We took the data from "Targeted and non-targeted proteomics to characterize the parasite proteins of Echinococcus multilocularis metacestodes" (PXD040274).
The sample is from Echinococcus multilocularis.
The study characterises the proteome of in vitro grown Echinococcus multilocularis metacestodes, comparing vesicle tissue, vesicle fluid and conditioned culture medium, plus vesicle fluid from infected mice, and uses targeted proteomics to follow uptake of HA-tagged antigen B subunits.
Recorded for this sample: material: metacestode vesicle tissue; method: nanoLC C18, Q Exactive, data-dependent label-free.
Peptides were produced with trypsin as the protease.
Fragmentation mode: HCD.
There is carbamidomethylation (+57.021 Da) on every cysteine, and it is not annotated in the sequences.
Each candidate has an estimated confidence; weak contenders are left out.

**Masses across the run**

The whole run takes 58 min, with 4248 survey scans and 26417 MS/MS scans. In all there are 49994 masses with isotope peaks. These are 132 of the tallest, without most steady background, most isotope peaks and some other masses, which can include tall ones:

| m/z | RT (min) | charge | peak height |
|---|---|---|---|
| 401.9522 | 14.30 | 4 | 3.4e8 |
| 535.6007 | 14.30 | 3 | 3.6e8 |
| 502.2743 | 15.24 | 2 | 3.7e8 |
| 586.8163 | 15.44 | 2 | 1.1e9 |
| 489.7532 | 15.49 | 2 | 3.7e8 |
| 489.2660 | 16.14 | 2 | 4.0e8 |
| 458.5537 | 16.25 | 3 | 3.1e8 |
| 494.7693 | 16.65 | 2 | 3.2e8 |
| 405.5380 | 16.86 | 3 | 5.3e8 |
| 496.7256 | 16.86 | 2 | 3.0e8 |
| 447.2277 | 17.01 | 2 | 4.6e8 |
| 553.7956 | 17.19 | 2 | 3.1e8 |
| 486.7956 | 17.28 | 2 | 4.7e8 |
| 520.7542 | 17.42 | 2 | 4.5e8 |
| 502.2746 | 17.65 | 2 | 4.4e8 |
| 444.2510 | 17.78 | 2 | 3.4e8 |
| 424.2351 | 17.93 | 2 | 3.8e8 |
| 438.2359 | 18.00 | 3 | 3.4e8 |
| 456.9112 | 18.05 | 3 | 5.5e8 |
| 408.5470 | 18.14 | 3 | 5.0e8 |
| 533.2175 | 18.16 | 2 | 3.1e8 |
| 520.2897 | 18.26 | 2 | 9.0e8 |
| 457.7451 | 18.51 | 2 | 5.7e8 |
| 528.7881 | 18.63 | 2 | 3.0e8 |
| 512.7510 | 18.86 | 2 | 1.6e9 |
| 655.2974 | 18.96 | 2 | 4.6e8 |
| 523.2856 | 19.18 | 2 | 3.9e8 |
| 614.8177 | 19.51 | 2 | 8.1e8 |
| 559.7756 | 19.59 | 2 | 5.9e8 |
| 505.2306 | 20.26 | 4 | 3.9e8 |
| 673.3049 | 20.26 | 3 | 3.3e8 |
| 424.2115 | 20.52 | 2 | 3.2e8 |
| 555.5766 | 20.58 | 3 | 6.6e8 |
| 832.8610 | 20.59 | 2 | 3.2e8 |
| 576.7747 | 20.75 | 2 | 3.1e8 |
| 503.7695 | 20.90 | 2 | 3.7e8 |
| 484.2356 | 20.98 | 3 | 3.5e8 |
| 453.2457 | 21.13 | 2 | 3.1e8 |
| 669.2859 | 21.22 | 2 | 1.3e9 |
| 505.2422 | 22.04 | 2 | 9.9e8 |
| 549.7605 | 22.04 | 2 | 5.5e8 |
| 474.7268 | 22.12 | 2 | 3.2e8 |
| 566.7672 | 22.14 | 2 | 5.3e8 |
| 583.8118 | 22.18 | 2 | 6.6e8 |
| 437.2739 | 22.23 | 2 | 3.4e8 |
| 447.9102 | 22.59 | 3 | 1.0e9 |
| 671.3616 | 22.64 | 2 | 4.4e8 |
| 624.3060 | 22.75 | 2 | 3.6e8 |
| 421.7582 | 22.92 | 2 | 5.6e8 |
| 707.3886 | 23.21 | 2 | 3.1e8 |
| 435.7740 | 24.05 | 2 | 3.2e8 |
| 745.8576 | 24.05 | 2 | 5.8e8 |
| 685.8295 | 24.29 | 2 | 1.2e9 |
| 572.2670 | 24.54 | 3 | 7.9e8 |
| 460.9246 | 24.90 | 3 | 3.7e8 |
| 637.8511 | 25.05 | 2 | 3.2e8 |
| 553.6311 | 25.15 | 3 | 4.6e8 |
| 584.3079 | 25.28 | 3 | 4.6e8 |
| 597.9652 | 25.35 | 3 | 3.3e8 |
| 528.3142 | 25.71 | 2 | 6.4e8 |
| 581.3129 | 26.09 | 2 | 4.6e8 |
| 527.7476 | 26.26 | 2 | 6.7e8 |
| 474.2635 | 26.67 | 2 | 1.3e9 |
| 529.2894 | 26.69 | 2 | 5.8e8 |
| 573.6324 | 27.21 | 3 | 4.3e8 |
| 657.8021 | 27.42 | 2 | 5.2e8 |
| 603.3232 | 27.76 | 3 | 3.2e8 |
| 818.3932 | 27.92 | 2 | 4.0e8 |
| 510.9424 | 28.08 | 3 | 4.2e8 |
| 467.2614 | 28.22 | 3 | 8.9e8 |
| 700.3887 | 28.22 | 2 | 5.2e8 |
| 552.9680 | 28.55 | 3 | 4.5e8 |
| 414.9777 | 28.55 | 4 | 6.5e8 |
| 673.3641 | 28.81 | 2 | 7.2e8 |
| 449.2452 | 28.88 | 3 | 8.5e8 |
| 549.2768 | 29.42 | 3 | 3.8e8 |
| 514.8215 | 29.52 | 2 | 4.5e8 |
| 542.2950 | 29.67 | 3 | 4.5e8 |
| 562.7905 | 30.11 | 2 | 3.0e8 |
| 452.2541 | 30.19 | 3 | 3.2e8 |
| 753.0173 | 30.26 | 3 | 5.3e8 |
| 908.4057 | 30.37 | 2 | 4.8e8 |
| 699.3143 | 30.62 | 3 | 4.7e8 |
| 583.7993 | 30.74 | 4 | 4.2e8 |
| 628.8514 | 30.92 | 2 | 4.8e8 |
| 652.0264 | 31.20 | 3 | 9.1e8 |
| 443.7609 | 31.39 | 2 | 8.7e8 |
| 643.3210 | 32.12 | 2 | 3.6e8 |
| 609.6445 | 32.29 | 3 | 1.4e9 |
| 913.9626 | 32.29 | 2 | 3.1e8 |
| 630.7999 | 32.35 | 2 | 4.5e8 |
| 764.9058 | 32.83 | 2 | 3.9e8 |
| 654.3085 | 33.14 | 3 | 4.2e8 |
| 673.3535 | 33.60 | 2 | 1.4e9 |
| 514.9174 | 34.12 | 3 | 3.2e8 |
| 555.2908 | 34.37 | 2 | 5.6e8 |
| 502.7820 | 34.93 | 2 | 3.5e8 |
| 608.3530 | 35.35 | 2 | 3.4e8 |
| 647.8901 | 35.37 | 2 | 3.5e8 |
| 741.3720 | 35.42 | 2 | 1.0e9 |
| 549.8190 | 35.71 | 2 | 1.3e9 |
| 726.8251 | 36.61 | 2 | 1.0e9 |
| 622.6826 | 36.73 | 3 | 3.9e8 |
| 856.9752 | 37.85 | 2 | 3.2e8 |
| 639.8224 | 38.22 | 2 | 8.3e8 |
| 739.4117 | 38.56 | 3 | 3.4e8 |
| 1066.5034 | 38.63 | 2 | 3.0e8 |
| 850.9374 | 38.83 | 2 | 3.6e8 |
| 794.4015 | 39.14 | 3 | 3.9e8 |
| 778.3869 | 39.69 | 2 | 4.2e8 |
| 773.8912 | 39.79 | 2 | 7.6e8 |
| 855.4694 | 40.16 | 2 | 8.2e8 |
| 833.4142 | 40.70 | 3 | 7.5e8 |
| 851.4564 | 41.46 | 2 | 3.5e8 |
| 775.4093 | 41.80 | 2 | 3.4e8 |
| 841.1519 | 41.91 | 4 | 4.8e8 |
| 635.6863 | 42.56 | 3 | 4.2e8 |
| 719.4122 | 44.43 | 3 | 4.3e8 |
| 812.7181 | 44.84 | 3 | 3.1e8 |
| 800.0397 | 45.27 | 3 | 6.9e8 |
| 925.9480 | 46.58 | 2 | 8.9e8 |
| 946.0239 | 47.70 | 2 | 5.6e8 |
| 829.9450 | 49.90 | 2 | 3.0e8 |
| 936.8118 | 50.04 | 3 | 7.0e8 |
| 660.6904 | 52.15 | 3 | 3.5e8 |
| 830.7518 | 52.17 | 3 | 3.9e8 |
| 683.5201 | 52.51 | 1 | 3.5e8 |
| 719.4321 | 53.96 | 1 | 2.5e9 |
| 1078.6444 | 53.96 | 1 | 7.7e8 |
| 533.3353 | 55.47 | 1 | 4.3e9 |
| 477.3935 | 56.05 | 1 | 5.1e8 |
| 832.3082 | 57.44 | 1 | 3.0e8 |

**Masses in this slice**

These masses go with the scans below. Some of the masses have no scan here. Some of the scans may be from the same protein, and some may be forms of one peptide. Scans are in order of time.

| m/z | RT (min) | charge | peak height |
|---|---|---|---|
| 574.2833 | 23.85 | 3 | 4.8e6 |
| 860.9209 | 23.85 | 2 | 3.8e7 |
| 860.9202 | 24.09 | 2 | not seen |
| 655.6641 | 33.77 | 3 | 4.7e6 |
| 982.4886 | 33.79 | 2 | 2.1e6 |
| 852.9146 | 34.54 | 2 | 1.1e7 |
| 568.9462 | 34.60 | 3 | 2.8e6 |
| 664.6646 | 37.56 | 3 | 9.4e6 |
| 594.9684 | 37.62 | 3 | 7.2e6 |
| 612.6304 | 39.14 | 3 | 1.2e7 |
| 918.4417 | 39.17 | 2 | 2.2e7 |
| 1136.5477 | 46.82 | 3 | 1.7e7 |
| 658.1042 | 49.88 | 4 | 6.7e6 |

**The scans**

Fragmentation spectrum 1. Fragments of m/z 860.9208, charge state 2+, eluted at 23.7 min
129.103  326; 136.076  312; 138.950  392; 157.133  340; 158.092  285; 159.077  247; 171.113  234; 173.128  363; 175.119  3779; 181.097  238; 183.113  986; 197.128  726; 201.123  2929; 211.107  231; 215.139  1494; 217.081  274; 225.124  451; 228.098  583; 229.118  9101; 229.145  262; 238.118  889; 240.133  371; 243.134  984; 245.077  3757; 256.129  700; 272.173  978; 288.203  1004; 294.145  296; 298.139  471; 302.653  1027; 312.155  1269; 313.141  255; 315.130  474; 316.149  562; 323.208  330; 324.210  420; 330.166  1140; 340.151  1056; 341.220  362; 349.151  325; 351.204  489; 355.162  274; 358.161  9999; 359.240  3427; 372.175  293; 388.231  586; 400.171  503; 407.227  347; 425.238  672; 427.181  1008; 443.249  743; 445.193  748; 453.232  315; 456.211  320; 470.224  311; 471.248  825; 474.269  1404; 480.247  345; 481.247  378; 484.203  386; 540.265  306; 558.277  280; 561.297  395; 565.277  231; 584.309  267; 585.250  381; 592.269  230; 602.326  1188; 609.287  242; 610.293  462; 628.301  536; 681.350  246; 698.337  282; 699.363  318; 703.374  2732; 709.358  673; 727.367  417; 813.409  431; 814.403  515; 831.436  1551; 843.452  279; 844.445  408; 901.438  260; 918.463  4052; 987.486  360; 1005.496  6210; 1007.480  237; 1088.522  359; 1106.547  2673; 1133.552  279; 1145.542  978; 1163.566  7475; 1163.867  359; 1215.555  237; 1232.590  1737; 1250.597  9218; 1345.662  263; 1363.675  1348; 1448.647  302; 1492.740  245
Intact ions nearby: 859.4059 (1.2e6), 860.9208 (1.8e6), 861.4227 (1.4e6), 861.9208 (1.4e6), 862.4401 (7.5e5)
Top candidate: LDELSGTSSQTQDAIR
Certainty: 0.99
From: Paramyosin (EmuJ_000763300, A0A068YCY6)
Assigned peaks: 175.119 = y1+; 288.203 = y2+; 359.240 = y3+; 474.269 = y4+; 602.326 = y5+; 703.374 = y6+; 831.436 = y7+; 918.463 = y8+; 1005.496 = y9+; 1106.547 = y10+; 1163.566 = y11+; 1250.597 = y12+; 1363.675 = y13+; 229.118 = b2+; 358.161 = b3+; 471.248 = b4+; 558.277 = b5+; 158.092 = y1-NH3+; 814.403 = y7-NH3+; 901.438 = y8-NH3+; 987.486 = y9-H2O+; 1232.590 = y12-H2O+; 1345.662 = y13-H2O+; 211.107 = b2-H2O+; 340.151 = b3-H2O+; 453.232 = b4-H2O+; 540.265 = b5-H2O+; 698.337 = b7-H2O+; 201.123 = a2+; 330.166 = a3+; 443.249 = a4+; 159.077 = internal GT; 215.139 = internal EL-CO; 217.081 = internal DE-CO; 225.124 = internal EL-H2O; 243.134 = internal EL; 245.077 = internal DE; 315.130 = internal QDA; 445.193 = internal DELS

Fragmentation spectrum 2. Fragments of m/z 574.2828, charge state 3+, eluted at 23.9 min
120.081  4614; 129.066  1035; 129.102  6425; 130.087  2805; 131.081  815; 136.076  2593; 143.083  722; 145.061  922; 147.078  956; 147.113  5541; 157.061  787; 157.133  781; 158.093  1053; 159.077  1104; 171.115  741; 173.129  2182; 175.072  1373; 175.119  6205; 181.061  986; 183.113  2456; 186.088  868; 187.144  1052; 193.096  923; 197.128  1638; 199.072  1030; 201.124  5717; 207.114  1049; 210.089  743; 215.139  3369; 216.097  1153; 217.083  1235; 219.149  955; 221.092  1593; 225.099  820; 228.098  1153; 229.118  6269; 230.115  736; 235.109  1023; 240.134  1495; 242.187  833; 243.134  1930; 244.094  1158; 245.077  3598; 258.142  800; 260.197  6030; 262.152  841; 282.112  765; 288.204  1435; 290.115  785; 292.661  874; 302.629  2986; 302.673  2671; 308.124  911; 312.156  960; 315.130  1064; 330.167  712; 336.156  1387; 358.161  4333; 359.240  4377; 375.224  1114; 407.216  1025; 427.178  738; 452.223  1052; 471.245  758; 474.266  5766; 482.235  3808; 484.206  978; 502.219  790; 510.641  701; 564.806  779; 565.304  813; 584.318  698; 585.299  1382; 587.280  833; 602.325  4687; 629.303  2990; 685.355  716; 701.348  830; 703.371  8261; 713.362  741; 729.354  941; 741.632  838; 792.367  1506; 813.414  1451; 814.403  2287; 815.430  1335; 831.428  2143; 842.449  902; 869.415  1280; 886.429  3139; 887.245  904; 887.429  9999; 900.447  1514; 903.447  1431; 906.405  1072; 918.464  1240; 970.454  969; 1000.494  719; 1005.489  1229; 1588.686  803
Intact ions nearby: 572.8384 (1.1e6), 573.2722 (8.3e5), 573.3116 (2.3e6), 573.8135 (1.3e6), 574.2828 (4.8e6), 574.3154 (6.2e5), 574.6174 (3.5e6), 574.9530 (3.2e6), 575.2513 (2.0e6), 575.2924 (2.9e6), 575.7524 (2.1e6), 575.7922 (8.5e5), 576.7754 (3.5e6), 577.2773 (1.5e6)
Same neutral mass as scan 1, in a different charge state and at about the same time. Recurring here: scan 1's y2+, y3+, y4+, y5+, y6+, y7+, y8+ and y9+.
Top candidate: LDELSGTSSQTQDAIR
Certainty: 0.99
From: Paramyosin (EmuJ_000763300, A0A068YCY6)
Assigned peaks: 175.119 = y1+; 288.204 = y2+; 359.240 = y3+; 474.266 = y4+; 602.325 = y5+; 703.371 = y6+; 831.428 = y7+; 918.464 = y8+; 1005.489 = y9+; 229.118 = b2+; 358.161 = b3+; 471.245 = b4+; 158.093 = y1-NH3+; 584.318 = y5-H2O+; 585.299 = y5-NH3+; 292.661 = y5-H2O++; 685.355 = y6-H2O+; 813.414 = y7-H2O+; 814.403 = y7-NH3+; 407.216 = y7-H2O++; 900.447 = y8-H2O+; 201.124 = a2+; 330.167 = a3+; 240.134 = internal LSG-H2O; 258.142 = internal LSG; 315.130 = internal QDA
Looks chimeric with: ENNYFGYSR/2 at m/z 575.25, with 244.094 = b2+; 262.152 = y2+; 482.235 = y4+; 629.303 = y5+; 792.367 = y6+; 906.405 = y7+

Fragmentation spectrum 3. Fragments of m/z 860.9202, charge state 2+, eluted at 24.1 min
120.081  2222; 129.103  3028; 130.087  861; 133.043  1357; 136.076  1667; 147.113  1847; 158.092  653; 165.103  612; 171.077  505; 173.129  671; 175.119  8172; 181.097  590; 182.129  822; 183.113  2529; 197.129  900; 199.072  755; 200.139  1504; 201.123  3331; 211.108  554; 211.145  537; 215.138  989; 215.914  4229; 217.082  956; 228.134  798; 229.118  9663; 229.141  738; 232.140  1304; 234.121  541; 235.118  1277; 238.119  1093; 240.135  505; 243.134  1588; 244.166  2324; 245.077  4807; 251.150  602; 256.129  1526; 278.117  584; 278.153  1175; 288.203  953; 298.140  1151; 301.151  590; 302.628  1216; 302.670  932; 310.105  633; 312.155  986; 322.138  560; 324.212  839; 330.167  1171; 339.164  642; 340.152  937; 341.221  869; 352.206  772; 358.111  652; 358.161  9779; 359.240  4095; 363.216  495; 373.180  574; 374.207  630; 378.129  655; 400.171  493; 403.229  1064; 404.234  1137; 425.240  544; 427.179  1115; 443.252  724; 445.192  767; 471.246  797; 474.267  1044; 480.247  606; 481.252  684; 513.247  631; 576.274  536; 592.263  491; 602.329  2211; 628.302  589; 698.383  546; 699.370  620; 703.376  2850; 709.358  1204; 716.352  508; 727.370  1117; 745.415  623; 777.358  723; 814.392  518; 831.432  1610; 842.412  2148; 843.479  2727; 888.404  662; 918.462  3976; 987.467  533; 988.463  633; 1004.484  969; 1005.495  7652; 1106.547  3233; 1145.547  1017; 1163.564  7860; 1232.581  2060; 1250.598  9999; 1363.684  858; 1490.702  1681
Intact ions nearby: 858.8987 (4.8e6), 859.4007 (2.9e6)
Same neutral mass as scan 2, at another charge and at about the same time. Shared peaks include scan 2's y2+, y3+, y4+, y5+, y6+, y7+, y8+ and y9+.
Top candidate: LDELSGTSSQTQDAIR
Certainty: 0.99
From: Paramyosin (EmuJ_000763300, A0A068YCY6)
Assigned peaks: 175.119 = y1+; 288.203 = y2+; 359.240 = y3+; 474.267 = y4+; 602.329 = y5+; 703.376 = y6+; 831.432 = y7+; 918.462 = y8+; 1005.495 = y9+; 1106.547 = y10+; 1163.564 = y11+; 1250.598 = y12+; 1363.684 = y13+; 229.118 = b2+; 358.161 = b3+; 471.246 = b4+; 716.352 = b7+; 158.092 = y1-NH3+; 988.463 = y9-NH3+; 1145.547 = y11-H2O+; 1232.581 = y12-H2O+; 211.108 = b2-H2O+; 340.152 = b3-H2O+; 201.123 = a2+; 330.167 = a3+; 443.252 = a4+; 215.138 = internal EL-CO; 217.082 = internal DE-CO; 243.134 = internal EL; 245.077 = internal DE; 445.192 = internal DELS

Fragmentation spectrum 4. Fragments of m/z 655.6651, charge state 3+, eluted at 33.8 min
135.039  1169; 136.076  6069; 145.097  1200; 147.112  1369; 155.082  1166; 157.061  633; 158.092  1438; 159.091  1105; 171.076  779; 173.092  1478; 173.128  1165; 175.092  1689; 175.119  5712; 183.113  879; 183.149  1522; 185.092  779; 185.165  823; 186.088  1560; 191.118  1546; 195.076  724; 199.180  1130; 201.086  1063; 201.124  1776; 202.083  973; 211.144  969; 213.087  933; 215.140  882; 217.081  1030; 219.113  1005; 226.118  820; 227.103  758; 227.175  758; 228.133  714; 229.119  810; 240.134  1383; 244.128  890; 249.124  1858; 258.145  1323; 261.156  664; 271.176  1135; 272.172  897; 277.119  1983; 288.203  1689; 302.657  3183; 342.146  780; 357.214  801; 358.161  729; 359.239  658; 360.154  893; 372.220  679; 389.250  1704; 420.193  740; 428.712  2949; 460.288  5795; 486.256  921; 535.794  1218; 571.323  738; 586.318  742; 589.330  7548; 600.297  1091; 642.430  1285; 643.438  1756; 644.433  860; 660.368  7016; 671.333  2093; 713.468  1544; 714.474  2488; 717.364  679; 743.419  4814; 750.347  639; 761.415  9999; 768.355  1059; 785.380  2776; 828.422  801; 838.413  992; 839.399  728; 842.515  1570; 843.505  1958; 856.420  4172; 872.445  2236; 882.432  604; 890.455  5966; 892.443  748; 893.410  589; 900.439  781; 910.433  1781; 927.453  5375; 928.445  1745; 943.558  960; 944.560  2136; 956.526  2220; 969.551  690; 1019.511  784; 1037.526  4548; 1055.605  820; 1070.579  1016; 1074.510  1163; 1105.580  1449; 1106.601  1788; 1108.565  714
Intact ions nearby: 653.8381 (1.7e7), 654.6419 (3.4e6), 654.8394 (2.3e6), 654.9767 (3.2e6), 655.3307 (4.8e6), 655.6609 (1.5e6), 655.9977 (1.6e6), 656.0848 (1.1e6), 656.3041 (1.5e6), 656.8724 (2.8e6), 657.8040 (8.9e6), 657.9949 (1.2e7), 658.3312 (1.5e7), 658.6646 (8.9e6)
Top candidate: KDLENANAAFETAEATLR at M+1
Certainty: 0.99
From: Paramyosin (EmuJ_000763300, A0A068YCY6)
Assigned peaks: 175.119 = y1+; 288.203 = y2+; 389.250 = y3+; 460.288 = y4+; 589.330 = y5+; 660.368 = y6+; 761.415 = y7+; 890.455 = y8+; 1037.526 = y9+; 1108.565 = y10+; 244.128 = b2+; 357.214 = b3+; 486.256 = b4+; 600.297 = b5+; 671.333 = b6+; 785.380 = b7+; 856.420 = b8+; 428.712 = b8++; 927.453 = b9+; 158.092 = y1-NH3+; 271.176 = y2-NH3+; 372.220 = y3-NH3+; 571.323 = y5-H2O+; 872.445 = y8-H2O+; 1019.511 = y9-H2O+; 226.118 = b2-H2O+; 227.103 = b2-NH3+; 768.355 = b7-NH3+; 838.413 = b8-H2O+; 910.433 = b9-NH3+; 828.422 = a8+; 145.097 = internal TA-CO; 155.082 = internal TA-H2O; 173.092 = internal TA; 186.088 = internal NA; 191.118 = internal AF-CO; 201.086 = internal AE; 201.124 = internal DL-CO; 215.140 = internal TL; 219.113 = internal AF; 229.119 = internal DL; 249.124 = internal FE-CO; 277.119 = internal FE; 358.161 = internal DLE

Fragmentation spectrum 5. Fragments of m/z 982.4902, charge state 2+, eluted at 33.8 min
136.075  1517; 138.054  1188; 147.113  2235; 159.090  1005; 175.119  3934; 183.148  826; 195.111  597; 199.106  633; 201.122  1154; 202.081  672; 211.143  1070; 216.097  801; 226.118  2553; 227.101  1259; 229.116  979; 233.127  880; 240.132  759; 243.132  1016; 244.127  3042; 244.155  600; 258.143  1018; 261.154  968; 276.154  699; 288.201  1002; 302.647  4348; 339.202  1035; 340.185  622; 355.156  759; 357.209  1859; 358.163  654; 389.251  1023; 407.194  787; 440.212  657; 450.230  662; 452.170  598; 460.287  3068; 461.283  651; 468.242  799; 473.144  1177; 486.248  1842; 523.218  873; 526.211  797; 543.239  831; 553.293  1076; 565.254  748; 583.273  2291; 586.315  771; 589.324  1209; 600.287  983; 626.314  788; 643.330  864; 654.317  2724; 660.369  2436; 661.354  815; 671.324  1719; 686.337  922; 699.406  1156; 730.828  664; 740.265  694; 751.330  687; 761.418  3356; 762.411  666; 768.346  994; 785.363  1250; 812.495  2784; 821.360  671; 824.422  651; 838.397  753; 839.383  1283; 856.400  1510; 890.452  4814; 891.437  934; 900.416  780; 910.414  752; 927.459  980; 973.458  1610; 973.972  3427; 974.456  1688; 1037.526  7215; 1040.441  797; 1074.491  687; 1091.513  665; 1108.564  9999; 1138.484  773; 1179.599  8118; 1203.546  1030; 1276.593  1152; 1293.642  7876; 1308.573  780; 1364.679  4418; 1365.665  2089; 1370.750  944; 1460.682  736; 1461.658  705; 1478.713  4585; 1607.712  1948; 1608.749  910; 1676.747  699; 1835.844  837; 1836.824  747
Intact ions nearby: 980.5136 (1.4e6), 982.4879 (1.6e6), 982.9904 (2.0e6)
Top candidate: KDLENANAAFETAEATLR
Certainty: 0.99
From: Paramyosin (EmuJ_000763300, A0A068YCY6)
Assigned peaks: 175.119 = y1+; 288.201 = y2+; 389.251 = y3+; 460.287 = y4+; 589.324 = y5+; 660.369 = y6+; 761.418 = y7+; 890.452 = y8+; 1037.526 = y9+; 1108.564 = y10+; 1179.599 = y11+; 1293.642 = y12+; 1364.679 = y13+; 1478.713 = y14+; 1835.844 = y17+; 244.127 = b2+; 357.209 = b3+; 486.248 = b4+; 600.287 = b5+; 671.324 = b6+; 785.363 = b7+; 856.400 = b8+; 927.459 = b9+; 1203.546 = b11+; 1676.747 = b16+; 643.330 = y6-NH3+; 1091.513 = y10-NH3+; 1276.593 = y12-NH3+; 1460.682 = y14-H2O+; 226.118 = b2-H2O+; 227.101 = b2-NH3+; 339.202 = b3-H2O+; 340.185 = b3-NH3+; 468.242 = b4-H2O+; 583.273 = b5-NH3+; 654.317 = b6-NH3+; 768.346 = b7-NH3+; 838.397 = b8-H2O+; 839.383 = b8-NH3+; 910.414 = b9-NH3+; 973.972 = p-NH3++; 201.122 = internal DL-CO; 229.116 = internal DL; 243.132 = internal LE

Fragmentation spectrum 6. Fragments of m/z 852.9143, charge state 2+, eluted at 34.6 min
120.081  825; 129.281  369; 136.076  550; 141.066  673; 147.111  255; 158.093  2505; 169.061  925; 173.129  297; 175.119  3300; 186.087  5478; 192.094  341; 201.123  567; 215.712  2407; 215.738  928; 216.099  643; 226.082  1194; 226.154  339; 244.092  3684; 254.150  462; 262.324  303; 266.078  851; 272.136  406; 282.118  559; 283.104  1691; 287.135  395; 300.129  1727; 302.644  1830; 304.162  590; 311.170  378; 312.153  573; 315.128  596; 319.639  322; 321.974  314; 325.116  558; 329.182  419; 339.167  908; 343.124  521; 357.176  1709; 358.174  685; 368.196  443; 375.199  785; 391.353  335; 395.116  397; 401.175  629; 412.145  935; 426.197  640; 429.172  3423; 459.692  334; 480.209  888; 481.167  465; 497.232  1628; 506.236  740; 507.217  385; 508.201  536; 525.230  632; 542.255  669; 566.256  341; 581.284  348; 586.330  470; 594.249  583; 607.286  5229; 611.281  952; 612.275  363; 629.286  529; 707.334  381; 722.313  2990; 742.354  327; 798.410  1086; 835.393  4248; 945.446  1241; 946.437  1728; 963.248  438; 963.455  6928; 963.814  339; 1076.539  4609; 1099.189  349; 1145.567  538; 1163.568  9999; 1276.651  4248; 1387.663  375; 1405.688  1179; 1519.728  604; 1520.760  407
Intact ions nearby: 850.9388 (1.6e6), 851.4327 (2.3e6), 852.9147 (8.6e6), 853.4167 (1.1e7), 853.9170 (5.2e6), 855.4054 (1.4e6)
Top candidate: NANELSIQLDTMAER
Certainty: 0.99
From: Paramyosin (EmuJ_000763300, A0A068YCY6)
Assigned peaks: 175.119 = y1+; 304.162 = y2+; 375.199 = y3+; 506.236 = y4+; 607.286 = y5+; 722.313 = y6+; 835.393 = y7+; 963.455 = y8+; 1076.539 = y9+; 1163.568 = y10+; 1276.651 = y11+; 1405.688 = y12+; 1519.728 = y13+; 186.087 = b2+; 300.129 = b3+; 429.172 = b4+; 542.255 = b5+; 629.286 = b6+; 287.135 = y2-NH3+; 358.174 = y3-NH3+; 945.446 = y8-H2O+; 946.437 = y8-NH3+; 1145.567 = y10-H2O+; 169.061 = b2-NH3+; 282.118 = b3-H2O+; 283.104 = b3-NH3+; 412.145 = b4-NH3+; 525.230 = b5-NH3+; 611.281 = b6-H2O+; 158.093 = a2+; 272.136 = a3+; 401.175 = a4+; 173.129 = internal LS-CO; 201.123 = internal LS; 216.099 = internal NE-CO; 226.082 = internal NE-H2O; 244.092 = internal NE; 311.170 = internal SIQ-H2O; 315.128 = internal ANE; 329.182 = internal SIQ; 339.167 = internal NEL-H2O; 357.176 = internal NEL

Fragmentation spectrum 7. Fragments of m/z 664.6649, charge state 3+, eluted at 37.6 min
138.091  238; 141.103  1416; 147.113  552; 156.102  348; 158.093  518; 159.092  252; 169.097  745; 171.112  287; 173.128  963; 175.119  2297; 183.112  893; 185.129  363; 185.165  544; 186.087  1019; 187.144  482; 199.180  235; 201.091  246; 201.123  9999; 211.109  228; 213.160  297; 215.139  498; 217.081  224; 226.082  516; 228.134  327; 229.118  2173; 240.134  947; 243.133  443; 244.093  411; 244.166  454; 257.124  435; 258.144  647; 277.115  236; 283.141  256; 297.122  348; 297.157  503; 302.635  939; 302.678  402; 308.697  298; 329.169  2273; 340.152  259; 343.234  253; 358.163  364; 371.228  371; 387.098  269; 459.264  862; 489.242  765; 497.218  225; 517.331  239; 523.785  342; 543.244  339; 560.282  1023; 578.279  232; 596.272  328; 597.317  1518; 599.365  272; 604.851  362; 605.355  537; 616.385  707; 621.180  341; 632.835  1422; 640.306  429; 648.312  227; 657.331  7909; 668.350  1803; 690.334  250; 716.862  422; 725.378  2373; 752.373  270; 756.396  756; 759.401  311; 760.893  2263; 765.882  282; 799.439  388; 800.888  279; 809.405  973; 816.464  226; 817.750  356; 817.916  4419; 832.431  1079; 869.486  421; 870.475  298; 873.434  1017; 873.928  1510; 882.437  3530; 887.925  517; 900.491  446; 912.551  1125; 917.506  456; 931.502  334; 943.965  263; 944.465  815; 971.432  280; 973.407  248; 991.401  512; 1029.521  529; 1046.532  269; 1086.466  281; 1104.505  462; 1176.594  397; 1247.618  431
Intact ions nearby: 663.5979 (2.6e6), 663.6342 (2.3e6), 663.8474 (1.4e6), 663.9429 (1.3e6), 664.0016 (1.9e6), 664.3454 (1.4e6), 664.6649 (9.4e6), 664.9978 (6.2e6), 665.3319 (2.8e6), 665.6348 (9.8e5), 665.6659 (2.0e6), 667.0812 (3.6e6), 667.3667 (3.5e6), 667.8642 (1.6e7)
Top candidate: DLENANAAFETAEATLRR
Certainty: 0.99
From: Paramyosin (EmuJ_000763300, A0A068YCY6)
Assigned peaks: 175.119 = y1+; 616.385 = y5+; 308.697 = y5++; 816.464 = y7+; 917.506 = y8+; 459.264 = y8++; 523.785 = y9++; 597.317 = y10++; 632.835 = y11++; 668.350 = y12++; 725.378 = y13++; 760.893 = y14++; 817.916 = y15++; 882.437 = y16++; 229.118 = b2+; 358.163 = b3+; 543.244 = b5+; 158.093 = y1-NH3+; 599.365 = y5-NH3+; 799.439 = y7-NH3+; 900.491 = y8-NH3+; 1029.521 = y9-NH3+; 1176.594 = y10-NH3+; 1247.618 = y11-NH3+; 716.862 = y13-NH3++; 752.373 = y14-NH3++; 809.405 = y15-NH3++; 873.434 = y16-H2O++; 873.928 = y16-NH3++; 211.109 = b2-H2O+; 340.152 = b3-H2O+; 201.123 = a2+; 186.087 = internal NA; 187.144 = internal TL-CO; 215.139 = internal TL; 226.082 = internal EN-H2O; 243.133 = internal LE; 244.093 = internal EN; 257.124 = internal ANA

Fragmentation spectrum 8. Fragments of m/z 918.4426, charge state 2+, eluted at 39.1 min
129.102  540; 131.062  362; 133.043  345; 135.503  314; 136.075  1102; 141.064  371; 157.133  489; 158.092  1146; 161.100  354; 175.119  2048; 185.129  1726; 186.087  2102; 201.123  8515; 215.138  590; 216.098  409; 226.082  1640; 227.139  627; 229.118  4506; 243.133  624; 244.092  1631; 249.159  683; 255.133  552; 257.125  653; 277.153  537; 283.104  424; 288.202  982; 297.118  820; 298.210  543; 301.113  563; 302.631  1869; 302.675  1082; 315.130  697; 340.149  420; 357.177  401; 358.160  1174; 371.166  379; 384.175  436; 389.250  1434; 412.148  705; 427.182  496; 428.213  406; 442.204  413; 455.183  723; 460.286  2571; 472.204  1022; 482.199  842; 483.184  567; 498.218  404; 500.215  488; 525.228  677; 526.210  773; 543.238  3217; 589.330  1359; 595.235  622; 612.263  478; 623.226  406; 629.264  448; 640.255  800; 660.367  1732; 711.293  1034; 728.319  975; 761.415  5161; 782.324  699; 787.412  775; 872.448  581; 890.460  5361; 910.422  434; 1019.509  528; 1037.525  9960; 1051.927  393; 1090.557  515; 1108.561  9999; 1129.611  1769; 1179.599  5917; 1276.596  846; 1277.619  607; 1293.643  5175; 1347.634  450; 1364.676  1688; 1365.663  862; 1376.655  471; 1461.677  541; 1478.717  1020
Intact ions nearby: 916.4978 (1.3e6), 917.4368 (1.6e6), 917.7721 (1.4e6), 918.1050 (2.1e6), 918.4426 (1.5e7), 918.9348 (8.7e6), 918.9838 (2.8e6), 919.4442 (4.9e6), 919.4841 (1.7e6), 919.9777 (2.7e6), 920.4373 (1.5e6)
Relative to scan 5, this peptide measures about 128.10 Da lighter. Recurring here: scan 5's y7+, y8+, y9+, y10+, y11+, y12+, y13+ and y14+. Moved by the same mass: scan 5's b3+ to 229.118 (b2+ here), b4+ to 358.160 (b3+ here), b5+ to 472.204 (b4+ here), b6+ to 543.238 (b5+ here), b8+ to 728.319 (b7+ here).
Top candidate: DLENANAAFETAEATLR
Certainty: 0.99
From: Paramyosin (EmuJ_000763300, A0A068YCY6)
Assigned peaks: 175.119 = y1+; 288.202 = y2+; 389.250 = y3+; 460.286 = y4+; 589.330 = y5+; 660.367 = y6+; 761.415 = y7+; 890.460 = y8+; 1037.525 = y9+; 1108.561 = y10+; 1179.599 = y11+; 1293.643 = y12+; 1364.676 = y13+; 1478.717 = y14+; 229.118 = b2+; 358.160 = b3+; 472.204 = b4+; 543.238 = b5+; 728.319 = b7+; 158.092 = y1-NH3+; 872.448 = y8-H2O+; 1019.509 = y9-H2O+; 1090.557 = y10-H2O+; 340.149 = b3-H2O+; 525.228 = b5-H2O+; 526.210 = b5-NH3+; 640.255 = b6-NH3+; 711.293 = b7-NH3+; 782.324 = b8-NH3+; 201.123 = a2+; 186.087 = internal NA; 215.138 = internal TL; 216.098 = internal EN-CO; 226.082 = internal EN-H2O; 243.133 = internal LE; 244.092 = internal EN; 257.125 = internal ANA; 297.118 = internal ENA-H2O; 315.130 = internal ENA; 357.177 = internal LEN; 371.166 = internal NANA; 428.213 = internal LENA

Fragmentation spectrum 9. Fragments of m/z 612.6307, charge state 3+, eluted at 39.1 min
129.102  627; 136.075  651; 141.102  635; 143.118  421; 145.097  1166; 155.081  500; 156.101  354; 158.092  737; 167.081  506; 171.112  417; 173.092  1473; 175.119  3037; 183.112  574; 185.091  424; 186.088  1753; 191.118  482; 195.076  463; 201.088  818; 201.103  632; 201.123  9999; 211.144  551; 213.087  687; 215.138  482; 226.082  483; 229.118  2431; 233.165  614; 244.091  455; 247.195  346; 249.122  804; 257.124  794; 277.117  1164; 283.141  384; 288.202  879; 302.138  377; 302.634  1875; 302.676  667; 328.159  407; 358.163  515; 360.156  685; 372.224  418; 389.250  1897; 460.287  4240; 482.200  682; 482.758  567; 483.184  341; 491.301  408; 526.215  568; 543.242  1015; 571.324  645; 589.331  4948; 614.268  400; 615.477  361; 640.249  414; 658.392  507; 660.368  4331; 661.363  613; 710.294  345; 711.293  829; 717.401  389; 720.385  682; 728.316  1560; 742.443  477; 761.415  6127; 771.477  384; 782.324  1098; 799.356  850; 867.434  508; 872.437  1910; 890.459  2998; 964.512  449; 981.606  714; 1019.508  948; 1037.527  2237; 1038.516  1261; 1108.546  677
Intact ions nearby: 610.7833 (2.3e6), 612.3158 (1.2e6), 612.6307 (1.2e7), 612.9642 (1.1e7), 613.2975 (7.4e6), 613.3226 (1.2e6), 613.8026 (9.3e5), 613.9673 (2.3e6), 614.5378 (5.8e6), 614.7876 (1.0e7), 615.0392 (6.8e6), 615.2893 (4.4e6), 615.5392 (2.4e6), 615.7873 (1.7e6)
The same neutral mass as scan 8, in a different charge state and at about the same time. The peaks in common include that scan's y2+, y3+, y4+, y5+, y6+, y7+, y8+ and y9+.
Top candidate: DLENANAAFETAEATLR
Certainty: 0.99
From: Paramyosin (EmuJ_000763300, A0A068YCY6)
Assigned peaks: 175.119 = y1+; 288.202 = y2+; 389.250 = y3+; 460.287 = y4+; 589.331 = y5+; 660.368 = y6+; 761.415 = y7+; 890.459 = y8+; 1037.527 = y9+; 229.118 = b2+; 358.163 = b3+; 543.242 = b5+; 728.316 = b7+; 799.356 = b8+; 158.092 = y1-NH3+; 372.224 = y3-NH3+; 571.324 = y5-H2O+; 1019.508 = y9-H2O+; 526.215 = b5-NH3+; 711.293 = b7-NH3+; 782.324 = b8-NH3+; 201.123 = a2+; 145.097 = internal TA-CO; 155.081 = internal TA-H2O; 173.092 = internal TA; 186.088 = internal NA; 201.088 = internal AE; 215.138 = internal TL; 226.082 = internal EN-H2O; 244.091 = internal EN; 249.122 = internal FE-CO; 257.124 = internal ANA; 277.117 = internal FE; 328.159 = internal ANAA

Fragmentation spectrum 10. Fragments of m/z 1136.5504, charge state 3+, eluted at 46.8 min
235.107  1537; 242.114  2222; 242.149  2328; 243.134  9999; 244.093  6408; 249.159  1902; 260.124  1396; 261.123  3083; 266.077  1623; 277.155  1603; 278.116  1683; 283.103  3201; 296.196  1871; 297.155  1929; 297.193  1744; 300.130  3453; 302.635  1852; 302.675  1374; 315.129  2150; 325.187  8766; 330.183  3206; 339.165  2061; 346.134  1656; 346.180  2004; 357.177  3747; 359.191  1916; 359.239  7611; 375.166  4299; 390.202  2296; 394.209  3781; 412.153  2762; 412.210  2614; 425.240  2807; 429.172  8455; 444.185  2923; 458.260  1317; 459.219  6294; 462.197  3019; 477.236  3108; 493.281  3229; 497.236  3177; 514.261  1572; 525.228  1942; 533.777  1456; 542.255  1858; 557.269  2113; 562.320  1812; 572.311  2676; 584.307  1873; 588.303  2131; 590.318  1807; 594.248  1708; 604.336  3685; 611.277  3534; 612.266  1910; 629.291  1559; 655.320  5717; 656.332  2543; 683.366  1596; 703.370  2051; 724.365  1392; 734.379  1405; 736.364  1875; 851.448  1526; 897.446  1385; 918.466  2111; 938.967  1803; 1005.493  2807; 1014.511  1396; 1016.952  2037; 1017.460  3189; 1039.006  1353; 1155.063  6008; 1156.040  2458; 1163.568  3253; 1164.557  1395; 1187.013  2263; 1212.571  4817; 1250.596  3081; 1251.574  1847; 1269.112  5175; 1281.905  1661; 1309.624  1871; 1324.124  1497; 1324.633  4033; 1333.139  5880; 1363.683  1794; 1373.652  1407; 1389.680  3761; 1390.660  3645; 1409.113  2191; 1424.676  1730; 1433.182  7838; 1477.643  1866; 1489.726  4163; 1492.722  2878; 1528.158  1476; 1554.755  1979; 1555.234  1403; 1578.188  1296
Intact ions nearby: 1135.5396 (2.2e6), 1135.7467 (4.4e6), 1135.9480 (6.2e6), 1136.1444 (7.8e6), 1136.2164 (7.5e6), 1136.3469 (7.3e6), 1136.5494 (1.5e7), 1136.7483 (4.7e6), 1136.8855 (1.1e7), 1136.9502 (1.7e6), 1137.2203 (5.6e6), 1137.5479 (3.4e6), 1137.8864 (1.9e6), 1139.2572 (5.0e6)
Top candidate: NANELSIQLDTMAERLDELSGTSSQTQDAIR at M+1
Certainty: 0.99
From: Paramyosin (EmuJ_000763300, A0A068YCY6)
Assigned peaks: 359.239 = y3+; 703.370 = y6+; 918.466 = y8+; 1005.493 = y9+; 1163.568 = y11+; 1250.596 = y12+; 1363.683 = y13+; 1492.722 = y14+; 938.967 = y17++; 1039.006 = y19++; 1155.063 = y21++; 1212.571 = y22++; 1269.112 = y23++; 1333.139 = y24++; 1389.680 = y25++; 1433.182 = y26++; 1489.726 = y27++; 300.130 = b3+; 429.172 = b4+; 542.255 = b5+; 629.291 = b6+; 584.307 = y5-H2O+; 1324.124 = y24-H2O++; 1324.633 = y24-NH3++; 1424.676 = y26-NH3++; 283.103 = b3-NH3+; 412.153 = b4-NH3+; 525.228 = b5-NH3+; 611.277 = b6-H2O+; 612.266 = b6-NH3+; 724.365 = b7-H2O+; 514.261 = a5+; 315.129 = internal ANE; 339.165 = internal NEL-H2O; 357.177 = internal NEL; 359.191 = internal LSGT

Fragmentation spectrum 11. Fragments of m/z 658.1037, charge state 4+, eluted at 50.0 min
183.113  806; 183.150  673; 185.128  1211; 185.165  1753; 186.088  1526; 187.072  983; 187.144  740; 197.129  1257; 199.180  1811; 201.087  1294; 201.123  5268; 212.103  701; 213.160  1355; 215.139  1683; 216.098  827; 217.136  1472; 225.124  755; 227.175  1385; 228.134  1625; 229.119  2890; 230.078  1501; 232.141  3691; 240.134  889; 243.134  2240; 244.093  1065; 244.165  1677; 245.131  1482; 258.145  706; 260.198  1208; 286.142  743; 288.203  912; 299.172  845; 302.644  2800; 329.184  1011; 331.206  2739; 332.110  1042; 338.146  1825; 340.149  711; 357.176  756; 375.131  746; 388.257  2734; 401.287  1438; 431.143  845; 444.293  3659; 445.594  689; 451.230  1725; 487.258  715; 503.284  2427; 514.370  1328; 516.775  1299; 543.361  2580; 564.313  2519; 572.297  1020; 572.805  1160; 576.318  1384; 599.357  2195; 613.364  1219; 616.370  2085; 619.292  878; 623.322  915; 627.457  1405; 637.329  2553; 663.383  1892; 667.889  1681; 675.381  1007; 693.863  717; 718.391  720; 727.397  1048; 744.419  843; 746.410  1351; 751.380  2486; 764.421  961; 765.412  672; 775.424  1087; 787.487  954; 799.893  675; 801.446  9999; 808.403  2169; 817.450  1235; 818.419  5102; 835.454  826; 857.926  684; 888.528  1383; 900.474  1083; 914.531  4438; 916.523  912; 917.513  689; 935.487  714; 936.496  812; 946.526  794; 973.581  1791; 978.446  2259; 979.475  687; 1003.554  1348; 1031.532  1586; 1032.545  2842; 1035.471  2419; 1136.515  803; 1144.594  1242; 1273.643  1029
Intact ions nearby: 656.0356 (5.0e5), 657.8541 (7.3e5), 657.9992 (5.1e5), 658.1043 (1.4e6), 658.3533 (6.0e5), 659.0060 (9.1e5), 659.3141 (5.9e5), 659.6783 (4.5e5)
Top candidate: AEKDKSQLMLEIDNVLGQLDGALK at M+1
Certainty: 0.99
From: Paramyosin (EmuJ_000763300, A0A068YCY6)
Assigned peaks: 260.198 = y2+; 388.257 = y4+; 503.284 = y5+; 616.370 = y6+; 744.419 = y7+; 801.446 = y8+; 914.531 = y9+; 201.087 = b2+; 329.184 = b3+; 572.297 = b5+; 900.474 = b8+; 1031.532 = b9+; 1144.594 = b10+; 572.805 = b10++; 1273.643 = b11+; 637.329 = b11++; 693.863 = b12++; 751.380 = b13++; 808.403 = b14++; 857.926 = b15++; 727.397 = y7-NH3+; 799.893 = b14-NH3++; 244.093 = internal DGA; 286.142 = internal LDG; 299.172 = internal LGQ; 357.176 = internal QLD; 487.258 = internal LMLE; 1032.545 = b9+ isotope

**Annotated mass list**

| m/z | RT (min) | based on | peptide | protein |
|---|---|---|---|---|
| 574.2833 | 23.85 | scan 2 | LDELSGTSSQTQDAIR | Paramyosin (A0A068YCY6) |
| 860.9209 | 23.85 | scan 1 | LDELSGTSSQTQDAIR | Paramyosin (A0A068YCY6) |
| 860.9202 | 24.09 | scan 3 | LDELSGTSSQTQDAIR | Paramyosin (A0A068YCY6) |
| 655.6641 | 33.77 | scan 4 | KDLENANAAFETAEATLR at M+1 | Paramyosin (A0A068YCY6) |
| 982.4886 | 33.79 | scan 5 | KDLENANAAFETAEATLR | Paramyosin (A0A068YCY6) |
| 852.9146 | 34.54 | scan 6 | NANELSIQLDTMAER | Paramyosin (A0A068YCY6) |
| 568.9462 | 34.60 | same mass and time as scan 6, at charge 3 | NANELSIQLDTMAER | Paramyosin (A0A068YCY6) |
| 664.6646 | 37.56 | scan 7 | DLENANAAFETAEATLRR | Paramyosin (A0A068YCY6) |
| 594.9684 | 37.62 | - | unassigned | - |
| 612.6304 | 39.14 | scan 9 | DLENANAAFETAEATLR | Paramyosin (A0A068YCY6) |
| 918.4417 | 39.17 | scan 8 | DLENANAAFETAEATLR | Paramyosin (A0A068YCY6) |
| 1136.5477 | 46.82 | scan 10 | NANELSIQLDTMAERLDELSGTSSQTQDAIR at M+1 | Paramyosin (A0A068YCY6) |
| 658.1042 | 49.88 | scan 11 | AEKDKSQLMLEIDNVLGQLDGALK at M+1 | Paramyosin (A0A068YCY6) |

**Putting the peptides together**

- Scans 1, 2, 3, 4, 5, 6, 7, 8, 9, 10 and 11: 7 peptides of Paramyosin (EmuJ_000763300, A0A068YCY6). These scans cover residues 47-77, 88-106 and 129-152 of its 863 residues.